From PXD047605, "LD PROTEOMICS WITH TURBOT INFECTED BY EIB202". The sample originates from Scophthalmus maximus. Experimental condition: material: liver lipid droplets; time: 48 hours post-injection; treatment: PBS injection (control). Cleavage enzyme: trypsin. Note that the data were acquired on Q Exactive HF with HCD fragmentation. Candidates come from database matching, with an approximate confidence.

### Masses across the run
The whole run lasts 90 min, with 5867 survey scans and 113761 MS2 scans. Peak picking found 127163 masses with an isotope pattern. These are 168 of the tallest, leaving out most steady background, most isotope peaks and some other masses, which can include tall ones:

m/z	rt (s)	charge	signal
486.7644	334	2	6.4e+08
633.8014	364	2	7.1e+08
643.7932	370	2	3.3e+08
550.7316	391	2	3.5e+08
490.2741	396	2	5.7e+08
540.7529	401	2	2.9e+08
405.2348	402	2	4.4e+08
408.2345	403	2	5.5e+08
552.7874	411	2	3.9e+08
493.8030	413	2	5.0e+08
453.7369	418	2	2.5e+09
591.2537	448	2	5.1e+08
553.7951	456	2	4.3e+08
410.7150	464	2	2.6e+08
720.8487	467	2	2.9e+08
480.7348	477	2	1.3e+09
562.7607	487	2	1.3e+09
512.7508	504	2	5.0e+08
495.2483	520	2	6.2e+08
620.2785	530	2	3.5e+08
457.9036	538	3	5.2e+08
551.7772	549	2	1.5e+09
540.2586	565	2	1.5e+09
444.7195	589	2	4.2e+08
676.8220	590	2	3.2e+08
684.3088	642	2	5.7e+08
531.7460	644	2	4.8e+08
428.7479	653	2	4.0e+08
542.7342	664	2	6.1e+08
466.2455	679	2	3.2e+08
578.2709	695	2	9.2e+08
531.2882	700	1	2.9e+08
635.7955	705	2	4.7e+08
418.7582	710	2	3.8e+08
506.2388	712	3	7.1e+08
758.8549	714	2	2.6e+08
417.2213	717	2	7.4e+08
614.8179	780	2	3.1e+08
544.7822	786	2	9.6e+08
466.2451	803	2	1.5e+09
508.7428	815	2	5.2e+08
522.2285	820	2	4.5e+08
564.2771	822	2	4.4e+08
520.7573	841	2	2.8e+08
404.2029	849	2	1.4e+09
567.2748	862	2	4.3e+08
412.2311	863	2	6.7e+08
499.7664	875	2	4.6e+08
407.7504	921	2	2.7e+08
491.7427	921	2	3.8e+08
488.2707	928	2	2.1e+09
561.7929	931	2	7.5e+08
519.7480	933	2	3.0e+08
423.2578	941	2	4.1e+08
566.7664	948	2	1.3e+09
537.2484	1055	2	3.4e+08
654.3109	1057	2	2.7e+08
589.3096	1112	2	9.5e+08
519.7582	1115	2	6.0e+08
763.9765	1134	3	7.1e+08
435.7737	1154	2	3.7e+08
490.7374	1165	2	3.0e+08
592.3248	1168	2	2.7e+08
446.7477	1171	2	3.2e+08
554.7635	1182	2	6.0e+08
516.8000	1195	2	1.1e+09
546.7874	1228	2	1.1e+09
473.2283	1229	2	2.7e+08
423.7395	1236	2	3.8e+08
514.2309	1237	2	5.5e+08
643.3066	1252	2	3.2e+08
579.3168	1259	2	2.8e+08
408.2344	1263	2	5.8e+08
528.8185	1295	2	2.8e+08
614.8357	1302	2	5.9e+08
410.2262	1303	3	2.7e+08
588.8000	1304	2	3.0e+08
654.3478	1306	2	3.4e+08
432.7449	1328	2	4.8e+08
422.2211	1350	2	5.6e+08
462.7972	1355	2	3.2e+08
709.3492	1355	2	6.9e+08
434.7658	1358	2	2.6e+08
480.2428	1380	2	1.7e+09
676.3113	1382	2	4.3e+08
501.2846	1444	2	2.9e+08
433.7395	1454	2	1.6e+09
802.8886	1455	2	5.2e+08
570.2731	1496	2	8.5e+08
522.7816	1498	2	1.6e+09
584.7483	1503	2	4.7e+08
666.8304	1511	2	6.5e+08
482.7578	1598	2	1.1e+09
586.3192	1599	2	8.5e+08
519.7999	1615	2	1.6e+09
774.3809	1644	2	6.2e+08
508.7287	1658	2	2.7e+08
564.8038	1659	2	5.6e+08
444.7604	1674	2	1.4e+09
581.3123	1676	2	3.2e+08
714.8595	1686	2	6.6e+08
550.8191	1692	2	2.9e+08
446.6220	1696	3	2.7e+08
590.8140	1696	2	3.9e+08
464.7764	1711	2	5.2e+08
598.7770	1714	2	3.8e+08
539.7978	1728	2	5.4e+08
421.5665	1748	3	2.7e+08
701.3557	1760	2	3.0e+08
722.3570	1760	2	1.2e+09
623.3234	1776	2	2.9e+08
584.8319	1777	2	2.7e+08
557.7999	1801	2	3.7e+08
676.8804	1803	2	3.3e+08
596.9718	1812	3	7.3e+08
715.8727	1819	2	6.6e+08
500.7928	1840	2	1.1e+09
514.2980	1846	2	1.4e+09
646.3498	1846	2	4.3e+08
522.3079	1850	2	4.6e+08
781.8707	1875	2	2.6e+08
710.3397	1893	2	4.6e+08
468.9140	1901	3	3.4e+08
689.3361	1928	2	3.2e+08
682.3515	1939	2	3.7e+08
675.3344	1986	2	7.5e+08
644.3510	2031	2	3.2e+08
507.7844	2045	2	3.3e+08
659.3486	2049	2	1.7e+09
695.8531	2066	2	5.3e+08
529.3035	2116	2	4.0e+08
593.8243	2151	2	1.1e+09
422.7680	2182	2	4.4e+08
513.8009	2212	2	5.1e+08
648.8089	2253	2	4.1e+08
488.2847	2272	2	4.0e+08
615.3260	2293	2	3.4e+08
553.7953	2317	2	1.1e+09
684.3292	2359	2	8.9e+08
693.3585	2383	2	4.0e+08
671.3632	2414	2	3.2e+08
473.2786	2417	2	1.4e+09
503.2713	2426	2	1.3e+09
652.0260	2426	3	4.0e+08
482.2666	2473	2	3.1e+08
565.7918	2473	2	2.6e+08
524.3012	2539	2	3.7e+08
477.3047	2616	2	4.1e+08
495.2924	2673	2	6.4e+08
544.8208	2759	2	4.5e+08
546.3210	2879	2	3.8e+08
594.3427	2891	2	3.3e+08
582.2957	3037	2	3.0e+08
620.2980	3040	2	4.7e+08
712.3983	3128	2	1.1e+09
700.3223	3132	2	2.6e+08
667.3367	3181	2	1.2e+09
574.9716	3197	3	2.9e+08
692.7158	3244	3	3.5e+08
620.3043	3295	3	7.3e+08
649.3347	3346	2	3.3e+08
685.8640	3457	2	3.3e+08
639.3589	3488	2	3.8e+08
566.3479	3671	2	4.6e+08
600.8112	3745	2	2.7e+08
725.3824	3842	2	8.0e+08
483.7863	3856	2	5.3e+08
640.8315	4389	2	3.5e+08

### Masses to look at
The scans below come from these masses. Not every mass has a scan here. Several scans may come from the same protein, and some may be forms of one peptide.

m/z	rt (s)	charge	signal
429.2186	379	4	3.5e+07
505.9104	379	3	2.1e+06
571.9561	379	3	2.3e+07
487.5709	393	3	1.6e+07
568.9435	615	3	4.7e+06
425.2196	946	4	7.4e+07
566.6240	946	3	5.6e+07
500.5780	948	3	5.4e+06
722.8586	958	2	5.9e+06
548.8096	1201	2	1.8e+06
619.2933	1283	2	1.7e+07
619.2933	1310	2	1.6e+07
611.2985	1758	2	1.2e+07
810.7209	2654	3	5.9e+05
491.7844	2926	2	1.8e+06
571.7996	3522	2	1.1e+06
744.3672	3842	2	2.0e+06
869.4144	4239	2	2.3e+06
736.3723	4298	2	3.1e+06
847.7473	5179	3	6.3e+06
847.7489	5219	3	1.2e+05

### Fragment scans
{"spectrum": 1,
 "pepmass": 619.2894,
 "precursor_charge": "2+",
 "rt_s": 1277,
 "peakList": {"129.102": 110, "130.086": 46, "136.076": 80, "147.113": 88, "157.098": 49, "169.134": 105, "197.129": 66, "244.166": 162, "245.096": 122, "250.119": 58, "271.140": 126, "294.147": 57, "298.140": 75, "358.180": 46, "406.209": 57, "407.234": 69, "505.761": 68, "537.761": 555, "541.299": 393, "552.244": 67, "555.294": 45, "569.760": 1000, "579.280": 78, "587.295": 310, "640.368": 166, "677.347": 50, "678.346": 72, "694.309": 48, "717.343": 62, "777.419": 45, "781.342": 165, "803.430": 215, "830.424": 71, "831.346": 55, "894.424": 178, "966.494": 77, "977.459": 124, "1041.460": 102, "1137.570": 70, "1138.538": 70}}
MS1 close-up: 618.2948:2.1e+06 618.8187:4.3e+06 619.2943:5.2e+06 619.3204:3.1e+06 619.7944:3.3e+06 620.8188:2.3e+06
Candidate peptides:
1. VPM(ox)LSDGDLM(ox)K	very likely
Peak assignments:
| m/z | ion |
|---|---|
| 569.760 | y10^2+ |
| 537.761 | y10-CH4SO^2+ |
| 587.295 | precursor-CH4SO^2+ |
| 894.424 | y8 |
| 781.342 | y7 |
| 977.459 | y9-CH4SO |
| 129.102 | y1-H2O |
| 169.134 | a2 |
| 1041.460 | y9 |
| 147.113 | y1 |
| 579.280 | y5 |
| 830.424 | y8-CH4SO |
| 407.234 | y3 |
| 197.129 | b2 |
| 717.343 | y7-CH4SO |
| 294.147 | y2 |
| 831.346 | b8 |
| 694.309 | y6 |
| 130.086 | y1-NH3 |
| 358.180 | PM(ox)L internal |
Likely also present: VGNYYVPAEPK (2+), giving b2 157.098, y2 244.166, b3 271.140, y5 541.299, y6 640.368, y7 803.430, y8 966.494

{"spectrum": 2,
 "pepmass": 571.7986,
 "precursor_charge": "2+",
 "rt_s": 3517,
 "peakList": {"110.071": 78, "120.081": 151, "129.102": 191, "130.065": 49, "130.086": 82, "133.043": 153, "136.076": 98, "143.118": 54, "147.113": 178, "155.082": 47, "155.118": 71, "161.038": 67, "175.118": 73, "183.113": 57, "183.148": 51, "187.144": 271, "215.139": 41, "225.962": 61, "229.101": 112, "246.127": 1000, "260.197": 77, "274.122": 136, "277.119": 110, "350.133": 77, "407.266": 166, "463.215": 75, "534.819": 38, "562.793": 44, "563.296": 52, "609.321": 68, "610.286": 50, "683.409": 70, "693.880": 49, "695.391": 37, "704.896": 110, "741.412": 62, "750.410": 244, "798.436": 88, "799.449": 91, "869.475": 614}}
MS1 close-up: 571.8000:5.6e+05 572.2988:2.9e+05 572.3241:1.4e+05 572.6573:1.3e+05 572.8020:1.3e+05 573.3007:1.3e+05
Candidate peptides:
1. C(cam)IADYIFLK	near certain
Peak assignments:
| m/z | ion |
|---|---|
| 246.127 | a2 |
| 869.475 | y7 |
| 129.102 | y1-H2O |
| 147.113 | y1 |
| 407.266 | y3 |
| 133.043 | a1 |
| 120.081 | immonium F |
| 274.122 | b2 |
| 136.076 | immonium Y |
| 798.436 | y6 |
| 130.086 | y1-NH3 |
| 260.197 | y2 |
| 350.133 | ADY internal |
| 463.215 | IADY internal |
| 683.409 | y5 |
| 563.296 | precursor-H2O^2+ M+1 |
| 562.793 | precursor-H2O^2+ |

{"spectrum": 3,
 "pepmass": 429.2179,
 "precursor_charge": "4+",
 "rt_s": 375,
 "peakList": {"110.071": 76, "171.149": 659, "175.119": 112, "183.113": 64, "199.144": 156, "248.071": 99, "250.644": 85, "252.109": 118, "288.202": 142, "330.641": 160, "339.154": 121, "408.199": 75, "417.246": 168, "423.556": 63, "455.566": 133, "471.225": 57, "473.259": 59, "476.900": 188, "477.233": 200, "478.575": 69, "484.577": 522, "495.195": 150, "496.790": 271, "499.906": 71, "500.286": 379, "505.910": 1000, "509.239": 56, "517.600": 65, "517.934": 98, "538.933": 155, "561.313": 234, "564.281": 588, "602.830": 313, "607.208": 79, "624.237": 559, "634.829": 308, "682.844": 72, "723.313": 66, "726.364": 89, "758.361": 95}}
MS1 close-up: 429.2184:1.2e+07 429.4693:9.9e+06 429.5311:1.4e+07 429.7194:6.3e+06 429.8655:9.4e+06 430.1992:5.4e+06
Candidate peptides:
1. VVSC(cam)M(ox)EHAVSAVRPR	near certain
Peak assignments:
| m/z | ion |
|---|---|
| 505.910 | y13^3+ |
| 171.149 | a2 |
| 602.830 | y11-CH4SO^2+ |
| 634.829 | y11^2+ |
| 496.790 | y9^2+ |
| 561.313 | y10^2+ |
| 477.233 | y12^3+ M+1 |
| 476.900 | y12^3+ |
| 199.144 | b2 |
| 538.933 | y14^3+ |
| 175.119 | y1 |
| 248.071 | SC(cam) internal |
| 758.361 | y13^2+ |
| 726.364 | y13-CH4SO^2+ |
| 110.071 | immonium H |
| 423.556 | y11^3+ |
Likely also present: NHENEVM(ox)ELR (3+), giving b2 252.109, y2 288.202, y3 417.246, b4 495.195, y4 564.281, b5 624.237

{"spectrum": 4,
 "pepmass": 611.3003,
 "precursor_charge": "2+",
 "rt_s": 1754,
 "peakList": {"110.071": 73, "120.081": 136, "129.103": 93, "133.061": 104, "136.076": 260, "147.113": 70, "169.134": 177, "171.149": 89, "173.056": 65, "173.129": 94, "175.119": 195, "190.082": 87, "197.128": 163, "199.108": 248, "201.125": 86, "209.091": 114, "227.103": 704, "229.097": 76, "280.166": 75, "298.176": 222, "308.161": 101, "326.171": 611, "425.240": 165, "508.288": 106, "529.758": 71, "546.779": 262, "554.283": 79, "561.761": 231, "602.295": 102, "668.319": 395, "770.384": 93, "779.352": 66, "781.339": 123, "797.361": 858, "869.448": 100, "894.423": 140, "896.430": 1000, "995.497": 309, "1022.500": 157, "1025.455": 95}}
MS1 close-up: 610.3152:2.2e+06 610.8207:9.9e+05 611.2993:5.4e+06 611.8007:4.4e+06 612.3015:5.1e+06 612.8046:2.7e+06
Relative to scan 1, the neutral mass is about 15.98 Da lighter. Shared peaks include that scan's b2, y1, y7 and y8. Shifted by that mass, divided by the ion's charge: scan 1's y10^2+ to 561.761.
Candidate peptides:
1. VPMLSDGDLM(ox)K	very likely
Peak assignments:
| m/z | ion |
|---|---|
| 561.761 | y10^2+ |
| 169.134 | a2 |
| 197.128 | b2 |
| 894.423 | y8 |
| 781.339 | y7 |
| 602.295 | precursor-H2O^2+ |
| 1025.455 | y9 |
| 129.103 | y1-H2O |
| 147.113 | y1 |

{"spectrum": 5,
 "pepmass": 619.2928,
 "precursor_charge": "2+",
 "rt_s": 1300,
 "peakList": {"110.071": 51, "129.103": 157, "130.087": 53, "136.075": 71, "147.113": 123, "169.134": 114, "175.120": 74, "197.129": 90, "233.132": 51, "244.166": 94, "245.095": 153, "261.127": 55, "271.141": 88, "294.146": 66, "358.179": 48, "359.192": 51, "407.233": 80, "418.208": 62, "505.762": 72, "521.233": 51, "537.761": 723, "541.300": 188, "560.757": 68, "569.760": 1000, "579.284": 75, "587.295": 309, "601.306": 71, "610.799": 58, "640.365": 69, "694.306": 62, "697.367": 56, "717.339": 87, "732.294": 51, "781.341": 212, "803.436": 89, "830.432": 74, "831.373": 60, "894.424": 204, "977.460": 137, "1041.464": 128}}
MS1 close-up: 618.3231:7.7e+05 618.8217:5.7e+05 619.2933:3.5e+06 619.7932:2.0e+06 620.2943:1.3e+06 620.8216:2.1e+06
The same precursor as scan 1 and at about the same time. Recurring here: scan 1's y2, y3, y5, y6, y7, y8, y9 and y10^2+.
Candidate peptides:
1. VPM(ox)LSDGDLM(ox)K	near certain
Peak assignments:
| m/z | ion |
|---|---|
| 569.760 | y10^2+ |
| 537.761 | y10-CH4SO^2+ |
| 587.295 | precursor-CH4SO^2+ |
| 781.341 | y7 |
| 894.424 | y8 |
| 129.103 | y1-H2O |
| 245.095 | PM(ox) internal |
| 977.460 | y9-CH4SO |
| 1041.464 | y9 |
| 147.113 | y1 |
| 169.134 | a2 |
| 197.129 | b2 |
| 717.339 | y7-CH4SO |
| 407.233 | y3 |
| 579.284 | y5 |
| 830.432 | y8-CH4SO |
| 560.757 | y10-H2O^2+ |
| 294.146 | y2 |
| 694.306 | y6 |
| 261.127 | M(ox)L internal |
| 130.087 | y1-NH3 |
| 521.233 | y9^2+ |
| 233.132 | M(ox)L-CO internal |
| 358.179 | PM(ox)L internal |
Likely also present: VGNYYVPAEPK (2+), giving y2 244.166, b3 271.141, y5 541.300, y6 640.365, y7 803.436

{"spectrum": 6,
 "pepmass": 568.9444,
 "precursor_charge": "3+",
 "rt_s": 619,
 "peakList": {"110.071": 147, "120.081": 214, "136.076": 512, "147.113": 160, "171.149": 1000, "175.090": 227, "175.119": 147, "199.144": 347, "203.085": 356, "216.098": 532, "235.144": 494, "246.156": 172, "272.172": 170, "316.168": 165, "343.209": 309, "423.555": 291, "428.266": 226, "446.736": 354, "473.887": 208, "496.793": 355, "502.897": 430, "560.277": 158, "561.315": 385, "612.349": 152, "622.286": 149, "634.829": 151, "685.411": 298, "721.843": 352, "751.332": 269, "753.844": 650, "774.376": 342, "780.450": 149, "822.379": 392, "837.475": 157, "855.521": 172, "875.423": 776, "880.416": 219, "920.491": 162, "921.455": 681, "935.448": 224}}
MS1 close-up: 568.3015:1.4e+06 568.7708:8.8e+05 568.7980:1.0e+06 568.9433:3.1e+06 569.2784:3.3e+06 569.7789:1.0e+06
Relative to scan 3, the neutral mass is about 9.03 Da lighter. Recurring here: that scan's b2, y1, y9^2+, y10^2+ and y11^2+. Moved by the same mass, divided by the ion's charge: scan 3's y12^3+ to 473.887, y13^2+ to 753.844, y13^3+ to 502.897.
Candidate peptides:
1. VVSC(triox)M(ox)EHAVSAVRPR	very likely
Peak assignments:
| m/z | ion |
|---|---|
| 171.149 | a2 |
| 753.844 | y13^2+ |
| 502.897 | y13^3+ |
| 561.315 | y10^2+ |
| 496.793 | y9^2+ |
| 721.843 | y13-CH4SO^2+ |
| 199.144 | b2 |
| 343.209 | y6^2+ |
| 685.411 | y6 |
| 473.887 | y12^3+ |
| 855.521 | y8 |
| 272.172 | y2 |
| 634.829 | y11^2+ |
| 175.119 | y1 |
| 110.071 | immonium H |

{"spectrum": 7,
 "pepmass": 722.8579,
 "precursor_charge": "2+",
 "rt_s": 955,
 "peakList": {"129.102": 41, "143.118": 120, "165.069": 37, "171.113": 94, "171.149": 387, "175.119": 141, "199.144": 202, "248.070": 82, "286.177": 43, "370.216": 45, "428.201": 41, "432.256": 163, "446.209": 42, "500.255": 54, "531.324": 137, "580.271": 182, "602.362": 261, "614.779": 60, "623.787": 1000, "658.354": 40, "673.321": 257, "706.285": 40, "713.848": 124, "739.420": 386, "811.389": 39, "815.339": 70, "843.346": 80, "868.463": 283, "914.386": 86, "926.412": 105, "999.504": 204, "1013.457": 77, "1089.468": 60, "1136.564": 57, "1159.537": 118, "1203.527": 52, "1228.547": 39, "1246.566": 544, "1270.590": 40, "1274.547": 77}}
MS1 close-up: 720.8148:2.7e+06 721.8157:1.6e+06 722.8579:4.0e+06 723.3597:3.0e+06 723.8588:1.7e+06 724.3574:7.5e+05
Against scan 3, this peptide measures about 269.14 Da lighter. Recurring here: scan 3's b2 and y1. Shifted by that mass, divided by the ion's charge: that scan's y11^2+ to 500.255 (y9^2+ here), y13^2+ to 623.787 (y11^2+ here).
Candidate peptides:
1. VVSC(cam)MEHAVSAVR	near certain
Peak assignments:
| m/z | ion |
|---|---|
| 623.787 | y11^2+ |
| 1246.566 | y11 |
| 171.149 | a2 |
| 739.420 | y7 |
| 868.463 | y8 |
| 602.362 | y6 |
| 673.321 | y12^2+ |
| 999.504 | y9 |
| 199.144 | b2 |
| 580.271 | y10^2+ |
| 432.256 | y4 |
| 175.119 | y1 |
| 531.324 | y5 |
| 713.848 | precursor-H2O^2+ |
| 143.118 | AV-CO internal |
| 1159.537 | y10 |
| 171.113 | AV internal |
| 914.386 | b8 |
| 248.070 | SC(cam) internal |
| 843.346 | b7 |
| 1013.457 | b9 |
| 614.779 | y11-H2O^2+ |
| 500.255 | y9^2+ |
| 370.216 | y7^2+ |
| 286.177 | b3 |
| 446.209 | b4 |
| 428.201 | b4-H2O |
| 1270.590 | b12 |
| 706.285 | b6 |
| 1228.547 | y11-H2O |

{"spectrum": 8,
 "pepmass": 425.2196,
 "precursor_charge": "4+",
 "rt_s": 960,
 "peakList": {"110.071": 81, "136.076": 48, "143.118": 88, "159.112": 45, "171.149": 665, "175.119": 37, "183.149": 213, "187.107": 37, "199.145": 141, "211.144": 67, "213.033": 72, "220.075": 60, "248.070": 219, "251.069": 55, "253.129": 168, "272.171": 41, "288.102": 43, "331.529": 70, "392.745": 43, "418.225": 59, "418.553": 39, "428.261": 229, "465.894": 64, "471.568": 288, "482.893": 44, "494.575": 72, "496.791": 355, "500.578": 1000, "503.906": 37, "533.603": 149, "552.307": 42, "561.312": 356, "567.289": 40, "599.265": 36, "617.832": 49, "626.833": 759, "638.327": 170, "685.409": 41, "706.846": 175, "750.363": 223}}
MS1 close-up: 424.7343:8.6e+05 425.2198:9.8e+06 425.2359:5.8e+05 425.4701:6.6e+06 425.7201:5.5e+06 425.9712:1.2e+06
Compared with scan 3, this peptide measures about 15.99 Da lighter. Recurring here: scan 3's b2, y1, y9^2+ and y10^2+. Moved by the same mass, divided by the ion's charge: that scan's y11^2+ to 626.833, y11^3+ to 418.225, y12^3+ to 471.568, y13^2+ to 750.363, y13^3+ to 500.578.
Candidate peptides:
1. VVSC(cam)MEHAVSAVRPR	near certain
Peak assignments:
| m/z | ion |
|---|---|
| 500.578 | y13^3+ |
| 626.833 | y11^2+ |
| 171.149 | a2 |
| 561.312 | y10^2+ |
| 496.791 | y9^2+ |
| 471.568 | y12^3+ |
| 428.261 | y8^2+ |
| 750.363 | y13^2+ |
| 248.070 | SC(cam) internal |
| 706.846 | y12^2+ |
| 533.603 | y14^3+ |
| 199.145 | b2 |
| 110.071 | immonium H |
| 331.529 | y9^3+ |
| 220.075 | SC(cam)-CO internal |
| 418.225 | y11^3+ |
| 617.832 | y11-H2O^2+ |
| 159.112 | VS-CO internal |
| 392.745 | y7^2+ |
| 552.307 | y10-H2O^2+ |
| 272.171 | y2 |
| 685.409 | y6 |
| 175.119 | y1 |
| 187.107 | VS internal |

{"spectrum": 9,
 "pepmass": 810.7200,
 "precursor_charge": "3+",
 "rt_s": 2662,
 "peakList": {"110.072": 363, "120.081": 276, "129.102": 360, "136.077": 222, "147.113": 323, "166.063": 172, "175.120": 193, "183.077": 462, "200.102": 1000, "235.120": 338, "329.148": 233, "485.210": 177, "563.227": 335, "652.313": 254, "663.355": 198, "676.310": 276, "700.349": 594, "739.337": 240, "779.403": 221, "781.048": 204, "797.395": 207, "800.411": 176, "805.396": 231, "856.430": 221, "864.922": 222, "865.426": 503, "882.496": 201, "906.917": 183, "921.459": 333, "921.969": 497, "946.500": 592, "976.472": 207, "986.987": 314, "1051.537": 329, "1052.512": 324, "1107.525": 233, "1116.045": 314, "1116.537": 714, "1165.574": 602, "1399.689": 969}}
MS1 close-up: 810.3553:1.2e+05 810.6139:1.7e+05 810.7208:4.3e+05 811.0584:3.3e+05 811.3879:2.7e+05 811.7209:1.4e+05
Candidate peptides:
1. AQEEMIETVPHPLDQDYSSLK	very likely
Peak assignments:
| m/z | ion |
|---|---|
| 200.102 | b2 |
| 1399.689 | y12 |
| 1165.574 | y10 |
| 700.349 | y12^2+ |
| 183.077 | b2-NH3 |
| 110.072 | immonium H |
| 129.102 | y1-H2O |
| 235.120 | PH internal |
| 921.459 | y16^2+ |
| 147.113 | y1 |
| 986.987 | y17^2+ |
| 1116.045 | y19^2+ |
| 329.148 | b3 |
| 1107.525 | y19-NH3^2+ |
| 864.922 | y15^2+ |
| 136.077 | immonium Y |
| 800.411 | y14^2+ |

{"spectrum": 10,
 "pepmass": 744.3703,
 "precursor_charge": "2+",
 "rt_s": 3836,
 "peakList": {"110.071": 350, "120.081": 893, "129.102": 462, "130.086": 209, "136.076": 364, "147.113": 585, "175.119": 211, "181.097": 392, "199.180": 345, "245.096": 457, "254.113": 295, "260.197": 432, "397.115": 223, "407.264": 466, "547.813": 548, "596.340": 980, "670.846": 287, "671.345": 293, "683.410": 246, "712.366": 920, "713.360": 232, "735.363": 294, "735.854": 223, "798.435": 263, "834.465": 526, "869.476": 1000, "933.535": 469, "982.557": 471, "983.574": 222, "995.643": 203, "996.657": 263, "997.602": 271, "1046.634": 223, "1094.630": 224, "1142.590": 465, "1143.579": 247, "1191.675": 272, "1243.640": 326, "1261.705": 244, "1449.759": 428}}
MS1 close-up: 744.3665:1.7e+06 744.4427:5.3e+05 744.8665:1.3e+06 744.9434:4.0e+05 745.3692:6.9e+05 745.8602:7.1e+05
Against scan 2, the neutral mass is about 345.14 Da heavier. Recurring here: that scan's y1, y2, y3, y5, y6 and y7.
Candidate peptides:
1. M(ox)PTC(cam)IADYIFLK	near certain
Peak assignments:
| m/z | ion |
|---|---|
| 869.476 | y7 |
| 712.366 | precursor-CH4SO^2+ |
| 120.081 | immonium F |
| 147.113 | y1 |
| 982.557 | y8 |
| 407.264 | y3 |
| 1142.590 | y9 |
| 129.102 | y1-H2O |
| 245.096 | b2 |
| 260.197 | y2 |
| 181.097 | b2-CH4SO |
| 136.076 | immonium Y |
| 1243.640 | y10 |
| 735.363 | precursor-H2O^2+ |
| 671.345 | y11^2+ M+1 |
| 670.846 | y11^2+ |
| 798.435 | y6 |
| 683.410 | y5 |
| 735.854 | precursor-NH3^2+ |
| 130.086 | y1-NH3 |

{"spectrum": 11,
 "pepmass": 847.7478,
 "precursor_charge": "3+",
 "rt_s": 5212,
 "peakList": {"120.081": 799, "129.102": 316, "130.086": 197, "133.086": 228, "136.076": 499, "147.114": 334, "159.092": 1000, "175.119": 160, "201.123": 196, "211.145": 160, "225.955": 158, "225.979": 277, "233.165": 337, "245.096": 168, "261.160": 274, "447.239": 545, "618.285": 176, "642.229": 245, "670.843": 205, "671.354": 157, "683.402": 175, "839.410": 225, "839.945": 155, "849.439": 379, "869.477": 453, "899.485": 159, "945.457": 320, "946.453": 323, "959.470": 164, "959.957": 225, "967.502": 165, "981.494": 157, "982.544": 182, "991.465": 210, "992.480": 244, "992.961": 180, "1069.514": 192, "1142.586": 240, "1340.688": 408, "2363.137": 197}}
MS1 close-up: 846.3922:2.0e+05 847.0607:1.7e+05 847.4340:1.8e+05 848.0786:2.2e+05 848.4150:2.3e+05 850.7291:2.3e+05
Relative to scan 10, the neutral mass is about 1053.50 Da heavier. Shared peaks include that scan's y1, y5, y7, y8, y9 and y11^2+.
Candidate peptides:
1. LFWLPM(ox)SYM(ox)PTC(cam)IADYIFLK	very likely
Peak assignments:
| m/z | ion |
|---|---|
| 159.092 | immonium W |
| 120.081 | immonium F |
| 447.239 | b3 |
| 136.076 | immonium Y |
| 869.477 | y7 |
| 1340.688 | y11 |
| 233.165 | a2 |
| 147.114 | y1 |
| 129.102 | y1-H2O |
| 261.160 | b2 |
| 642.229 | PM(ox)SYM(ox) internal |
| 1142.586 | y9 |
| 991.465 | y16^2+ |
| 670.843 | y11^2+ |
| 130.086 | y1-NH3 |
| 982.544 | y8 |
| 683.402 | y5 |
| 245.096 | PM(ox) internal |
| 211.145 | LP internal |

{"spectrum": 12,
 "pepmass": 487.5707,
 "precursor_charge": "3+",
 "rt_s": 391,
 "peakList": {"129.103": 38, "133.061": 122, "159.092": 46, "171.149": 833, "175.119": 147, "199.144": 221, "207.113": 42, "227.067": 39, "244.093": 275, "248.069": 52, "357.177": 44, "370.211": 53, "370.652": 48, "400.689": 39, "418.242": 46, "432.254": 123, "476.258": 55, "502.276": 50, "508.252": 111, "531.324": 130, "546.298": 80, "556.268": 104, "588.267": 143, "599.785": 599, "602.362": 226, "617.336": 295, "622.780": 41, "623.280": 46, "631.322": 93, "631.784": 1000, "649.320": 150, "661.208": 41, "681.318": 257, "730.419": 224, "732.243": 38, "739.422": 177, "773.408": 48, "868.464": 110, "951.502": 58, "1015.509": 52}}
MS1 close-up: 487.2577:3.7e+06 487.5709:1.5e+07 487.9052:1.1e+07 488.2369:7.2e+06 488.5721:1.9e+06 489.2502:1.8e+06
Relative to scan 7, this peptide measures about 15.99 Da heavier. Shared peaks include that scan's b2, y1, y4, y5, y6, y7, y7^2+ and y8. Shifted by that mass, divided by the ion's charge: scan 7's y9^2+ to 508.252, y10^2+ to 588.267, y11^2+ to 631.784, y12^2+ to 681.318.
Candidate peptides:
1. VVSC(cam)M(ox)EHAVSAVR	near certain
Peak assignments:
| m/z | ion |
|---|---|
| 631.784 | y11^2+ |
| 171.149 | a2 |
| 599.785 | y11-CH4SO^2+ |
| 681.318 | y12^2+ |
| 602.362 | y6 |
| 199.144 | b2 |
| 739.422 | y7 |
| 649.320 | y12-CH4SO^2+ |
| 175.119 | y1 |
| 588.267 | y10^2+ |
| 531.324 | y5 |
| 432.254 | y4 |
| 508.252 | y9^2+ |
| 868.464 | y8 |
| 556.268 | y10-CH4SO^2+ |
| 951.502 | y9-CH4SO |
| 370.211 | y7^2+ |
| 248.069 | SC(cam) internal |
| 623.280 | y11-H2O^2+ M+1 |
| 622.780 | y11-H2O^2+ |

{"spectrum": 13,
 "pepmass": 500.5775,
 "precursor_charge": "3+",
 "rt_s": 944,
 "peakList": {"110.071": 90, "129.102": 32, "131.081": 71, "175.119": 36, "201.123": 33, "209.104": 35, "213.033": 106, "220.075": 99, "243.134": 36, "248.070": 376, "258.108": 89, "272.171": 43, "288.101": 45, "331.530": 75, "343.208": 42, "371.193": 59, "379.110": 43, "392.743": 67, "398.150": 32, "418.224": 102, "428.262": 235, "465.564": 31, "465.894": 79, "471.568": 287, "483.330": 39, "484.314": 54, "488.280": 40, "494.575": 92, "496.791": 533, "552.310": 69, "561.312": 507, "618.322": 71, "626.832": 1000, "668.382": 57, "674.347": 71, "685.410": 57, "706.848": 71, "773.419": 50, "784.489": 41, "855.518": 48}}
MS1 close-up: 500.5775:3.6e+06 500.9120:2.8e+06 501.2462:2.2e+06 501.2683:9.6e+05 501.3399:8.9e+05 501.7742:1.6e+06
Compared with scan 8, this peptide measures about 198.14 Da lighter. Shared peaks include scan 8's y7^2+, y8^2+, y9^2+, y10^2+, y11^2+, y11^3+, y12^2+ and y12^3+.
Candidate peptides:
1. SC(cam)MEHAVSAVRPR	near certain
Peak assignments:
| m/z | ion |
|---|---|
| 626.832 | y11^2+ |
| 496.791 | y9^2+ |
| 561.312 | y10^2+ |
| 248.070 | b2 |
| 471.568 | y12^3+ |
| 428.262 | y8^2+ |
| 418.224 | y11^3+ |
| 220.075 | a2 |
| 494.575 | precursor-H2O^3+ |
| 110.071 | immonium H |
| 706.848 | y12^2+ |
| 618.322 | y11-NH3^2+ |
| 552.310 | y10-H2O^2+ |
| 392.743 | y7^2+ |
| 685.410 | y6 |
| 668.382 | y6-NH3 |
| 855.518 | y8 |
| 379.110 | b3 |
| 272.171 | y2 |
| 343.208 | y6^2+ |
| 488.280 | y9-NH3^2+ |
| 175.119 | y1 |
| 209.104 | HA internal |
| 398.150 | MEH internal |

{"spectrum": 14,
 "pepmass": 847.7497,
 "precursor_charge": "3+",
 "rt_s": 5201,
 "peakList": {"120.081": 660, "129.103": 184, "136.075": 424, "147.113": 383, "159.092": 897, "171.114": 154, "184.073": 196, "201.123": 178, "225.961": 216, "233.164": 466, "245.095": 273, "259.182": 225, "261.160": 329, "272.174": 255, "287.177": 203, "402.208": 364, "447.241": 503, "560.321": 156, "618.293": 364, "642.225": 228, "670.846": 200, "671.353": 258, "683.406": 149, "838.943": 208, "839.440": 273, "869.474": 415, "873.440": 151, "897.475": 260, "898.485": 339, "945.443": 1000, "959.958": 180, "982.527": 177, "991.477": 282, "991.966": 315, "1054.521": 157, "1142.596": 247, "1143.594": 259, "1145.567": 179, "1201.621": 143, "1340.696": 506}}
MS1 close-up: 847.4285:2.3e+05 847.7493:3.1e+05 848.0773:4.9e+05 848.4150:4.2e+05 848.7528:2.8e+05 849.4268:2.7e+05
The same precursor as scan 11 and at about the same time. Shared peaks include scan 11's b3, y1, y5, y7, y9, y11, y11^2+ and y16^2+.
Candidate peptides:
1. LFWLPM(ox)SYM(ox)PTC(cam)IADYIFLK	very likely
Peak assignments:
| m/z | ion |
|---|---|
| 159.092 | immonium W |
| 120.081 | immonium F |
| 1340.696 | y11 |
| 447.241 | b3 |
| 233.164 | a2 |
| 136.075 | immonium Y |
| 869.474 | y7 |
| 147.113 | y1 |
| 261.160 | b2 |
| 991.477 | y16^2+ |
| 245.095 | PM(ox) internal |
| 1143.594 | y9 M+1 |
| 671.353 | y11^2+ M+1 |
| 1142.596 | y9 |
| 642.225 | PM(ox)SYM(ox) internal |
| 670.846 | y11^2+ |
| 129.103 | y1-H2O |
| 1054.521 | b8 |
| 560.321 | b4 |
| 873.440 | b7-H2O |
| 683.406 | y5 |

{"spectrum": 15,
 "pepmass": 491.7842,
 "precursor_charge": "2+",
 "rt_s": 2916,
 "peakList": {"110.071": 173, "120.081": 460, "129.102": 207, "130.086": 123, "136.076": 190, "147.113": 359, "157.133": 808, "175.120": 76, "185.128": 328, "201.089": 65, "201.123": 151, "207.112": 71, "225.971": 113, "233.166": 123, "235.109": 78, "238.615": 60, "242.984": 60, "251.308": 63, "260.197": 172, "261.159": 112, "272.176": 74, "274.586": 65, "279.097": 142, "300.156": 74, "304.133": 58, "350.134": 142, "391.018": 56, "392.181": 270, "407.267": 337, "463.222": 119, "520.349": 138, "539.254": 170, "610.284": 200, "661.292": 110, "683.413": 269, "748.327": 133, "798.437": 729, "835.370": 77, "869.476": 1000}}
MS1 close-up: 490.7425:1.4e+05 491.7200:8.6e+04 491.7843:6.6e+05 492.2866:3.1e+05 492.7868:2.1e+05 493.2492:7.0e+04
Against scan 2, the neutral mass is about 160.03 Da lighter. Recurring here: that scan's y1, y2, y3, y5, y6 and y7.
Candidate peptides:
1. IADYIFLK	near certain
Peak assignments:
| m/z | ion |
|---|---|
| 869.476 | y7 |
| 157.133 | a2 |
| 798.437 | y6 |
| 120.081 | immonium F |
| 147.113 | y1 |
| 407.267 | y3 |
| 185.128 | b2 |
| 392.181 | DYI internal |
| 683.413 | y5 |
| 129.102 | y1-H2O |
| 136.076 | immonium Y |
| 260.197 | y2 |
| 539.254 | DYIF internal |
| 279.097 | DY internal |
| 350.134 | ADY internal |
| 520.349 | y4 |
| 130.086 | y1-NH3 |
| 233.166 | IF-CO internal |
| 463.222 | b4 |
| 261.159 | IF internal |
| 300.156 | b3 |

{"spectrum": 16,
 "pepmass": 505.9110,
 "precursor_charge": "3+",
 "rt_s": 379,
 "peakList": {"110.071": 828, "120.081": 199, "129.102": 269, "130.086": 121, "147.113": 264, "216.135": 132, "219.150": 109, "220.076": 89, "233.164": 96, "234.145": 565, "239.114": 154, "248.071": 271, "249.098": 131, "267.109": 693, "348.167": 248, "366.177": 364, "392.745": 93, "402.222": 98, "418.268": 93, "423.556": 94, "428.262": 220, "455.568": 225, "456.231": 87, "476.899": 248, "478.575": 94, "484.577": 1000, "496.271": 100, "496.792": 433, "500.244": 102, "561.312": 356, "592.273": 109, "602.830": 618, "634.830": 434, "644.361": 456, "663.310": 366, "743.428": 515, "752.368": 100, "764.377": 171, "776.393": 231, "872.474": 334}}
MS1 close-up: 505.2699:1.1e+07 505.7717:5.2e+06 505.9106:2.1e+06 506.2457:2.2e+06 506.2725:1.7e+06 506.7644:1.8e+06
Against scan 13, the neutral mass is about 16.00 Da heavier. Recurring here: that scan's b2, y7^2+, y8^2+, y9^2+ and y10^2+. Moved by the same mass, divided by the ion's charge: that scan's y11^2+ to 634.830, y11^3+ to 423.556, y12^3+ to 476.899.
Candidate peptides:
1. SC(cam)M(ox)EHAVSAVRPR	very likely
Peak assignments:
| m/z | ion |
|---|---|
| 484.577 | precursor-CH4SO^3+ |
| 110.071 | immonium H |
| 602.830 | y11-CH4SO^2+ |
| 634.830 | y11^2+ |
| 496.792 | y9^2+ |
| 561.312 | y10^2+ |
| 248.071 | b2 |
| 476.899 | y12^3+ |
| 428.262 | y8^2+ |
| 423.556 | y11^3+ |
| 392.745 | y7^2+ |
| 220.076 | a2 |

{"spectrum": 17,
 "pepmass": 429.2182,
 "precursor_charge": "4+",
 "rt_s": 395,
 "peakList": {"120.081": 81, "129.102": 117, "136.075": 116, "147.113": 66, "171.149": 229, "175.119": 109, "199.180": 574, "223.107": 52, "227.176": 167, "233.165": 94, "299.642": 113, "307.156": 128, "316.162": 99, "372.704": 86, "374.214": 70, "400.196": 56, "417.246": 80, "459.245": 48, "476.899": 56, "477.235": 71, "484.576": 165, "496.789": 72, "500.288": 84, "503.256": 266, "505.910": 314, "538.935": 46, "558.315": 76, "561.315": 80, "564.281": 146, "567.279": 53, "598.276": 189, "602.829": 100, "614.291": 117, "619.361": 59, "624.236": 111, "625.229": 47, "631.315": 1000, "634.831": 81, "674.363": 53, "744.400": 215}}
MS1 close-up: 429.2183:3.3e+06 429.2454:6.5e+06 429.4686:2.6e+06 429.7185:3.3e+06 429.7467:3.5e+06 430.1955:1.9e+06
Same precursor as scan 3 and at about the same time. Shared peaks include scan 3's y1, y9^2+, y10^2+, y11^2+, y12^3+, y13^3+ and y14^3+.
Candidate peptides:
1. VVSC(cam)M(ox)EHAVSAVRPR	near certain
Peak assignments:
| m/z | ion |
|---|---|
| 505.910 | y13^3+ |
| 171.149 | a2 |
| 175.119 | y1 |
| 602.829 | y11-CH4SO^2+ |
| 634.831 | y11^2+ |
| 561.315 | y10^2+ |
| 496.789 | y9^2+ |
| 477.235 | y12^3+ M+1 |
| 476.899 | y12^3+ |
| 538.935 | y14^3+ |

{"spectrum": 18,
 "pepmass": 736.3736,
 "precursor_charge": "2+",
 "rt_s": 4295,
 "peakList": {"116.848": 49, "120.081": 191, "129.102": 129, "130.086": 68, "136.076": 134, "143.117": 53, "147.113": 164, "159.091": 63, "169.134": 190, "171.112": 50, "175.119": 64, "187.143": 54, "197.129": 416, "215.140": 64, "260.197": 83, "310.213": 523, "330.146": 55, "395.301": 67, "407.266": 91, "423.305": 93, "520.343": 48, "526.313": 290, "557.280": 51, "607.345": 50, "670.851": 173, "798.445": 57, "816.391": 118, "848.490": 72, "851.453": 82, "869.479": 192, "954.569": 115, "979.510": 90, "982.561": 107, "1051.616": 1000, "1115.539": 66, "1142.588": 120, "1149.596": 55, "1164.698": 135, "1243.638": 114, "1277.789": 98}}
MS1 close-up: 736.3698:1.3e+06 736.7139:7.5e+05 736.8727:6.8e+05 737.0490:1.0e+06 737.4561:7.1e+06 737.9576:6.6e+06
Compared with scan 10, this peptide measures about 15.99 Da lighter. Shared peaks include scan 10's y2, y3, y6, y7, y8, y9, y10 and y11^2+.
Candidate peptides:
1. MPTC(cam)IADYIFLK	near certain
Peak assignments:
| m/z | ion |
|---|---|
| 869.479 | y7 |
| 120.081 | immonium F |
| 670.851 | y11^2+ |
| 147.113 | y1 |
| 136.076 | immonium Y |
| 129.102 | y1-H2O |
| 1142.588 | y9 |
| 1243.638 | y10 |
| 982.561 | y8 |
| 407.266 | y3 |
| 260.197 | y2 |
| 130.086 | y1-NH3 |
| 798.445 | y6 |
| 330.146 | b3 |
| 520.343 | y4 |

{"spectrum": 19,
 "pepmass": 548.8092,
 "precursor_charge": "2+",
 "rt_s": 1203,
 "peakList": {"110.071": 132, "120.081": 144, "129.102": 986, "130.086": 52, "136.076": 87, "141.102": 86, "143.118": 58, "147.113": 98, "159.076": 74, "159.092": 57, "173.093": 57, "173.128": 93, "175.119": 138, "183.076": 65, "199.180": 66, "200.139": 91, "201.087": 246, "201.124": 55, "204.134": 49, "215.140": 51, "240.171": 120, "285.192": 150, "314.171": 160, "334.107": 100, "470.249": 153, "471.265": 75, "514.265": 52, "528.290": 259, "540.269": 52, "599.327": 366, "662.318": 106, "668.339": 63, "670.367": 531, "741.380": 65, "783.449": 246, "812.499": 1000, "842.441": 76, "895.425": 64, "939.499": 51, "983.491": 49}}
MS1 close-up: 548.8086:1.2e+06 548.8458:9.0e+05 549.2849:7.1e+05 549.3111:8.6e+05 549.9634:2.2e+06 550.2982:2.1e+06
Candidate peptides:
1. EALLAAGPQAR	near certain
Peak assignments:
| m/z | ion |
|---|---|
| 670.367 | y7 |
| 599.327 | y6 |
| 528.290 | y5 |
| 201.087 | b2 |
| 783.449 | y8 |
| 314.171 | b3 |
| 175.119 | y1 |
| 471.265 | y4 |
| 183.076 | b2-H2O |
| 173.093 | a2 |

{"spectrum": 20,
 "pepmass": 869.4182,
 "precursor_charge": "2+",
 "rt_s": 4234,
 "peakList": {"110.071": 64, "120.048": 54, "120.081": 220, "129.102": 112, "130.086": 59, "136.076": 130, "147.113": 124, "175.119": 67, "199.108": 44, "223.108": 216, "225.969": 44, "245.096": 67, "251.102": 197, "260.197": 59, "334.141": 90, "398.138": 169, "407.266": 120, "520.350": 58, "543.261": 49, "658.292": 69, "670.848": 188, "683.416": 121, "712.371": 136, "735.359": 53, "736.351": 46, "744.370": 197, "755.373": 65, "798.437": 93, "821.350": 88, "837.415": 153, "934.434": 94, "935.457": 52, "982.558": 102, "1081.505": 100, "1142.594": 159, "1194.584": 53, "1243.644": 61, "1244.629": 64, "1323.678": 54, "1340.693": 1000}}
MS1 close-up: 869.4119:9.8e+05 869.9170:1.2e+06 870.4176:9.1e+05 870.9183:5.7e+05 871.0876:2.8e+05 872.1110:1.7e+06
Against scan 10, the neutral mass is about 250.10 Da heavier. Recurring here: scan 10's y2, y3, y5, y6, y8, y9, y10 and y11^2+.
Candidate peptides:
1. SYM(ox)PTC(cam)IADYIFLK	near certain
Peak assignments:
| m/z | ion |
|---|---|
| 1340.693 | y11 |
| 120.081 | immonium F |
| 223.108 | a2 |
| 251.102 | b2 |
| 744.370 | y12^2+ |
| 670.848 | y11^2+ |
| 398.138 | b3 |
| 1142.594 | y9 |
| 837.415 | precursor-CH4SO^2+ |
| 712.371 | y12-CH4SO^2+ |
| 136.076 | immonium Y |
| 147.113 | y1 |
| 683.416 | y5 |
| 407.266 | y3 |
| 129.102 | y1-H2O |
| 982.558 | y8 |
| 798.437 | y6 |
| 334.141 | b3-CH4SO |
| 658.292 | PTC(cam)IAD internal |
| 245.096 | M(ox)P internal |
| 1243.644 | y10 |
| 260.197 | y2 |
| 130.086 | y1-NH3 |
| 520.350 | y4 |
| 1323.678 | y11-NH3 |
| 735.359 | y12-H2O^2+ |
| 543.261 | PTC(cam)IA internal |
| 199.108 | PT internal |

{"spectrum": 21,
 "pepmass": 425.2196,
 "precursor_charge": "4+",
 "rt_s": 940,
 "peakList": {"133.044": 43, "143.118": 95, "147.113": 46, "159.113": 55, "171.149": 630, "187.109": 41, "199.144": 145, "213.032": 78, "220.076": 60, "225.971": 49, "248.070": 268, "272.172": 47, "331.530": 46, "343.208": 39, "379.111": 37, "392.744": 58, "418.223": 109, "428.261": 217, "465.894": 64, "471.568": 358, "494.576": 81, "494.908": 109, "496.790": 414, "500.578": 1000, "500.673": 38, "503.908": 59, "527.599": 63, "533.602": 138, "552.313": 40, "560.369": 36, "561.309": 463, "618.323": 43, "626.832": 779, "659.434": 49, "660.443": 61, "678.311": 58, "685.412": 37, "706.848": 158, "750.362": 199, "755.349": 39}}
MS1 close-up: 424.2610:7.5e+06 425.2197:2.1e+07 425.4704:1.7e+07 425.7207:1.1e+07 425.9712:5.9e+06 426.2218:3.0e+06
Same precursor as scan 8 and at about the same time. Recurring here: scan 8's y10^2+, y11^2+, y11^3+, y12^2+, y12^3+, y13^2+, y13^3+ and y14^3+.
Candidate peptides:
1. VVSC(cam)MEHAVSAVRPR	near certain
Peak assignments:
| m/z | ion |
|---|---|
| 500.578 | y13^3+ |
| 626.832 | y11^2+ |
| 171.149 | a2 |
| 561.309 | y10^2+ |
| 496.790 | y9^2+ |
| 471.568 | y12^3+ |
| 248.070 | SC(cam) internal |
| 428.261 | y8^2+ |
| 750.362 | y13^2+ |
| 706.848 | y12^2+ |
| 199.144 | b2 |
| 533.602 | y14^3+ |
| 418.223 | y11^3+ |
| 220.076 | SC(cam)-CO internal |
| 392.744 | y7^2+ |
| 159.113 | VS-CO internal |
| 272.172 | y2 |
| 331.530 | y9^3+ |
| 133.044 | immonium C(cam) |
| 618.323 | y11-NH3^2+ |
| 187.109 | VS internal |
| 552.313 | y10-H2O^2+ |
| 343.208 | y6^2+ |
| 685.412 | y6 |
| 379.111 | SC(cam)M internal |

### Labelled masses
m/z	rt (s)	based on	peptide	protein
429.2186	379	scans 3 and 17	VVSC(cam)M(ox)EHAVSAVRPR	DHRS9
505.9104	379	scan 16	SC(cam)M(ox)EHAVSAVRPR	DHRS9
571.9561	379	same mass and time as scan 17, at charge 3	VVSC(cam)M(ox)EHAVSAVRPR	DHRS9
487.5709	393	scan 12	VVSC(cam)M(ox)EHAVSAVR	DHRS9
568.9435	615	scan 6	VVSC(triox)M(ox)EHAVSAVRPR	DHRS9
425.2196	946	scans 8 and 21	VVSC(cam)MEHAVSAVRPR	DHRS9
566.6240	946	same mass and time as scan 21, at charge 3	VVSC(cam)MEHAVSAVRPR	DHRS9
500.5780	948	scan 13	SC(cam)MEHAVSAVRPR	DHRS9
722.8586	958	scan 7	VVSC(cam)MEHAVSAVR	DHRS9
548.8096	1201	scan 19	EALLAAGPQAR	PARP3
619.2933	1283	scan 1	VPM(ox)LSDGDLM(ox)K	DHRS9
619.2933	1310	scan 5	VPM(ox)LSDGDLM(ox)K	DHRS9
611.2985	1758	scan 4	VPMLSDGDLM(ox)K	DHRS9
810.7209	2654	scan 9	AQEEMIETVPHPLDQDYSSLK	PARP3
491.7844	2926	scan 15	IADYIFLK	DHRS9
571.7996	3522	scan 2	C(cam)IADYIFLK	DHRS9
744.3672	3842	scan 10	M(ox)PTC(cam)IADYIFLK	DHRS9
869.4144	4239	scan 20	SYM(ox)PTC(cam)IADYIFLK	DHRS9
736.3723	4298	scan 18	MPTC(cam)IADYIFLK	DHRS9
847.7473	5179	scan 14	LFWLPM(ox)SYM(ox)PTC(cam)IADYIFLK	DHRS9
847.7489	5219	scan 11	LFWLPM(ox)SYM(ox)PTC(cam)IADYIFLK	DHRS9

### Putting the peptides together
- Scans 1, 2, 3, 4, 5, 6, 7, 8, 10, 11, 12, 13, 14, 15, 16, 17, 18, 20 and 21: 9 peptides of Dehydrogenase/reductase 9 (DHRS9, A0A2U9AVC4). These scans cover residues 254-279 and 290-309 of its 318 residues.
- Scans 9 and 19: 2 peptides of Poly [ADP-ribose] polymerase (PARP3, A0A2U9BGD2). These scans cover residues 37-47 and 304-324 of its 530 residues.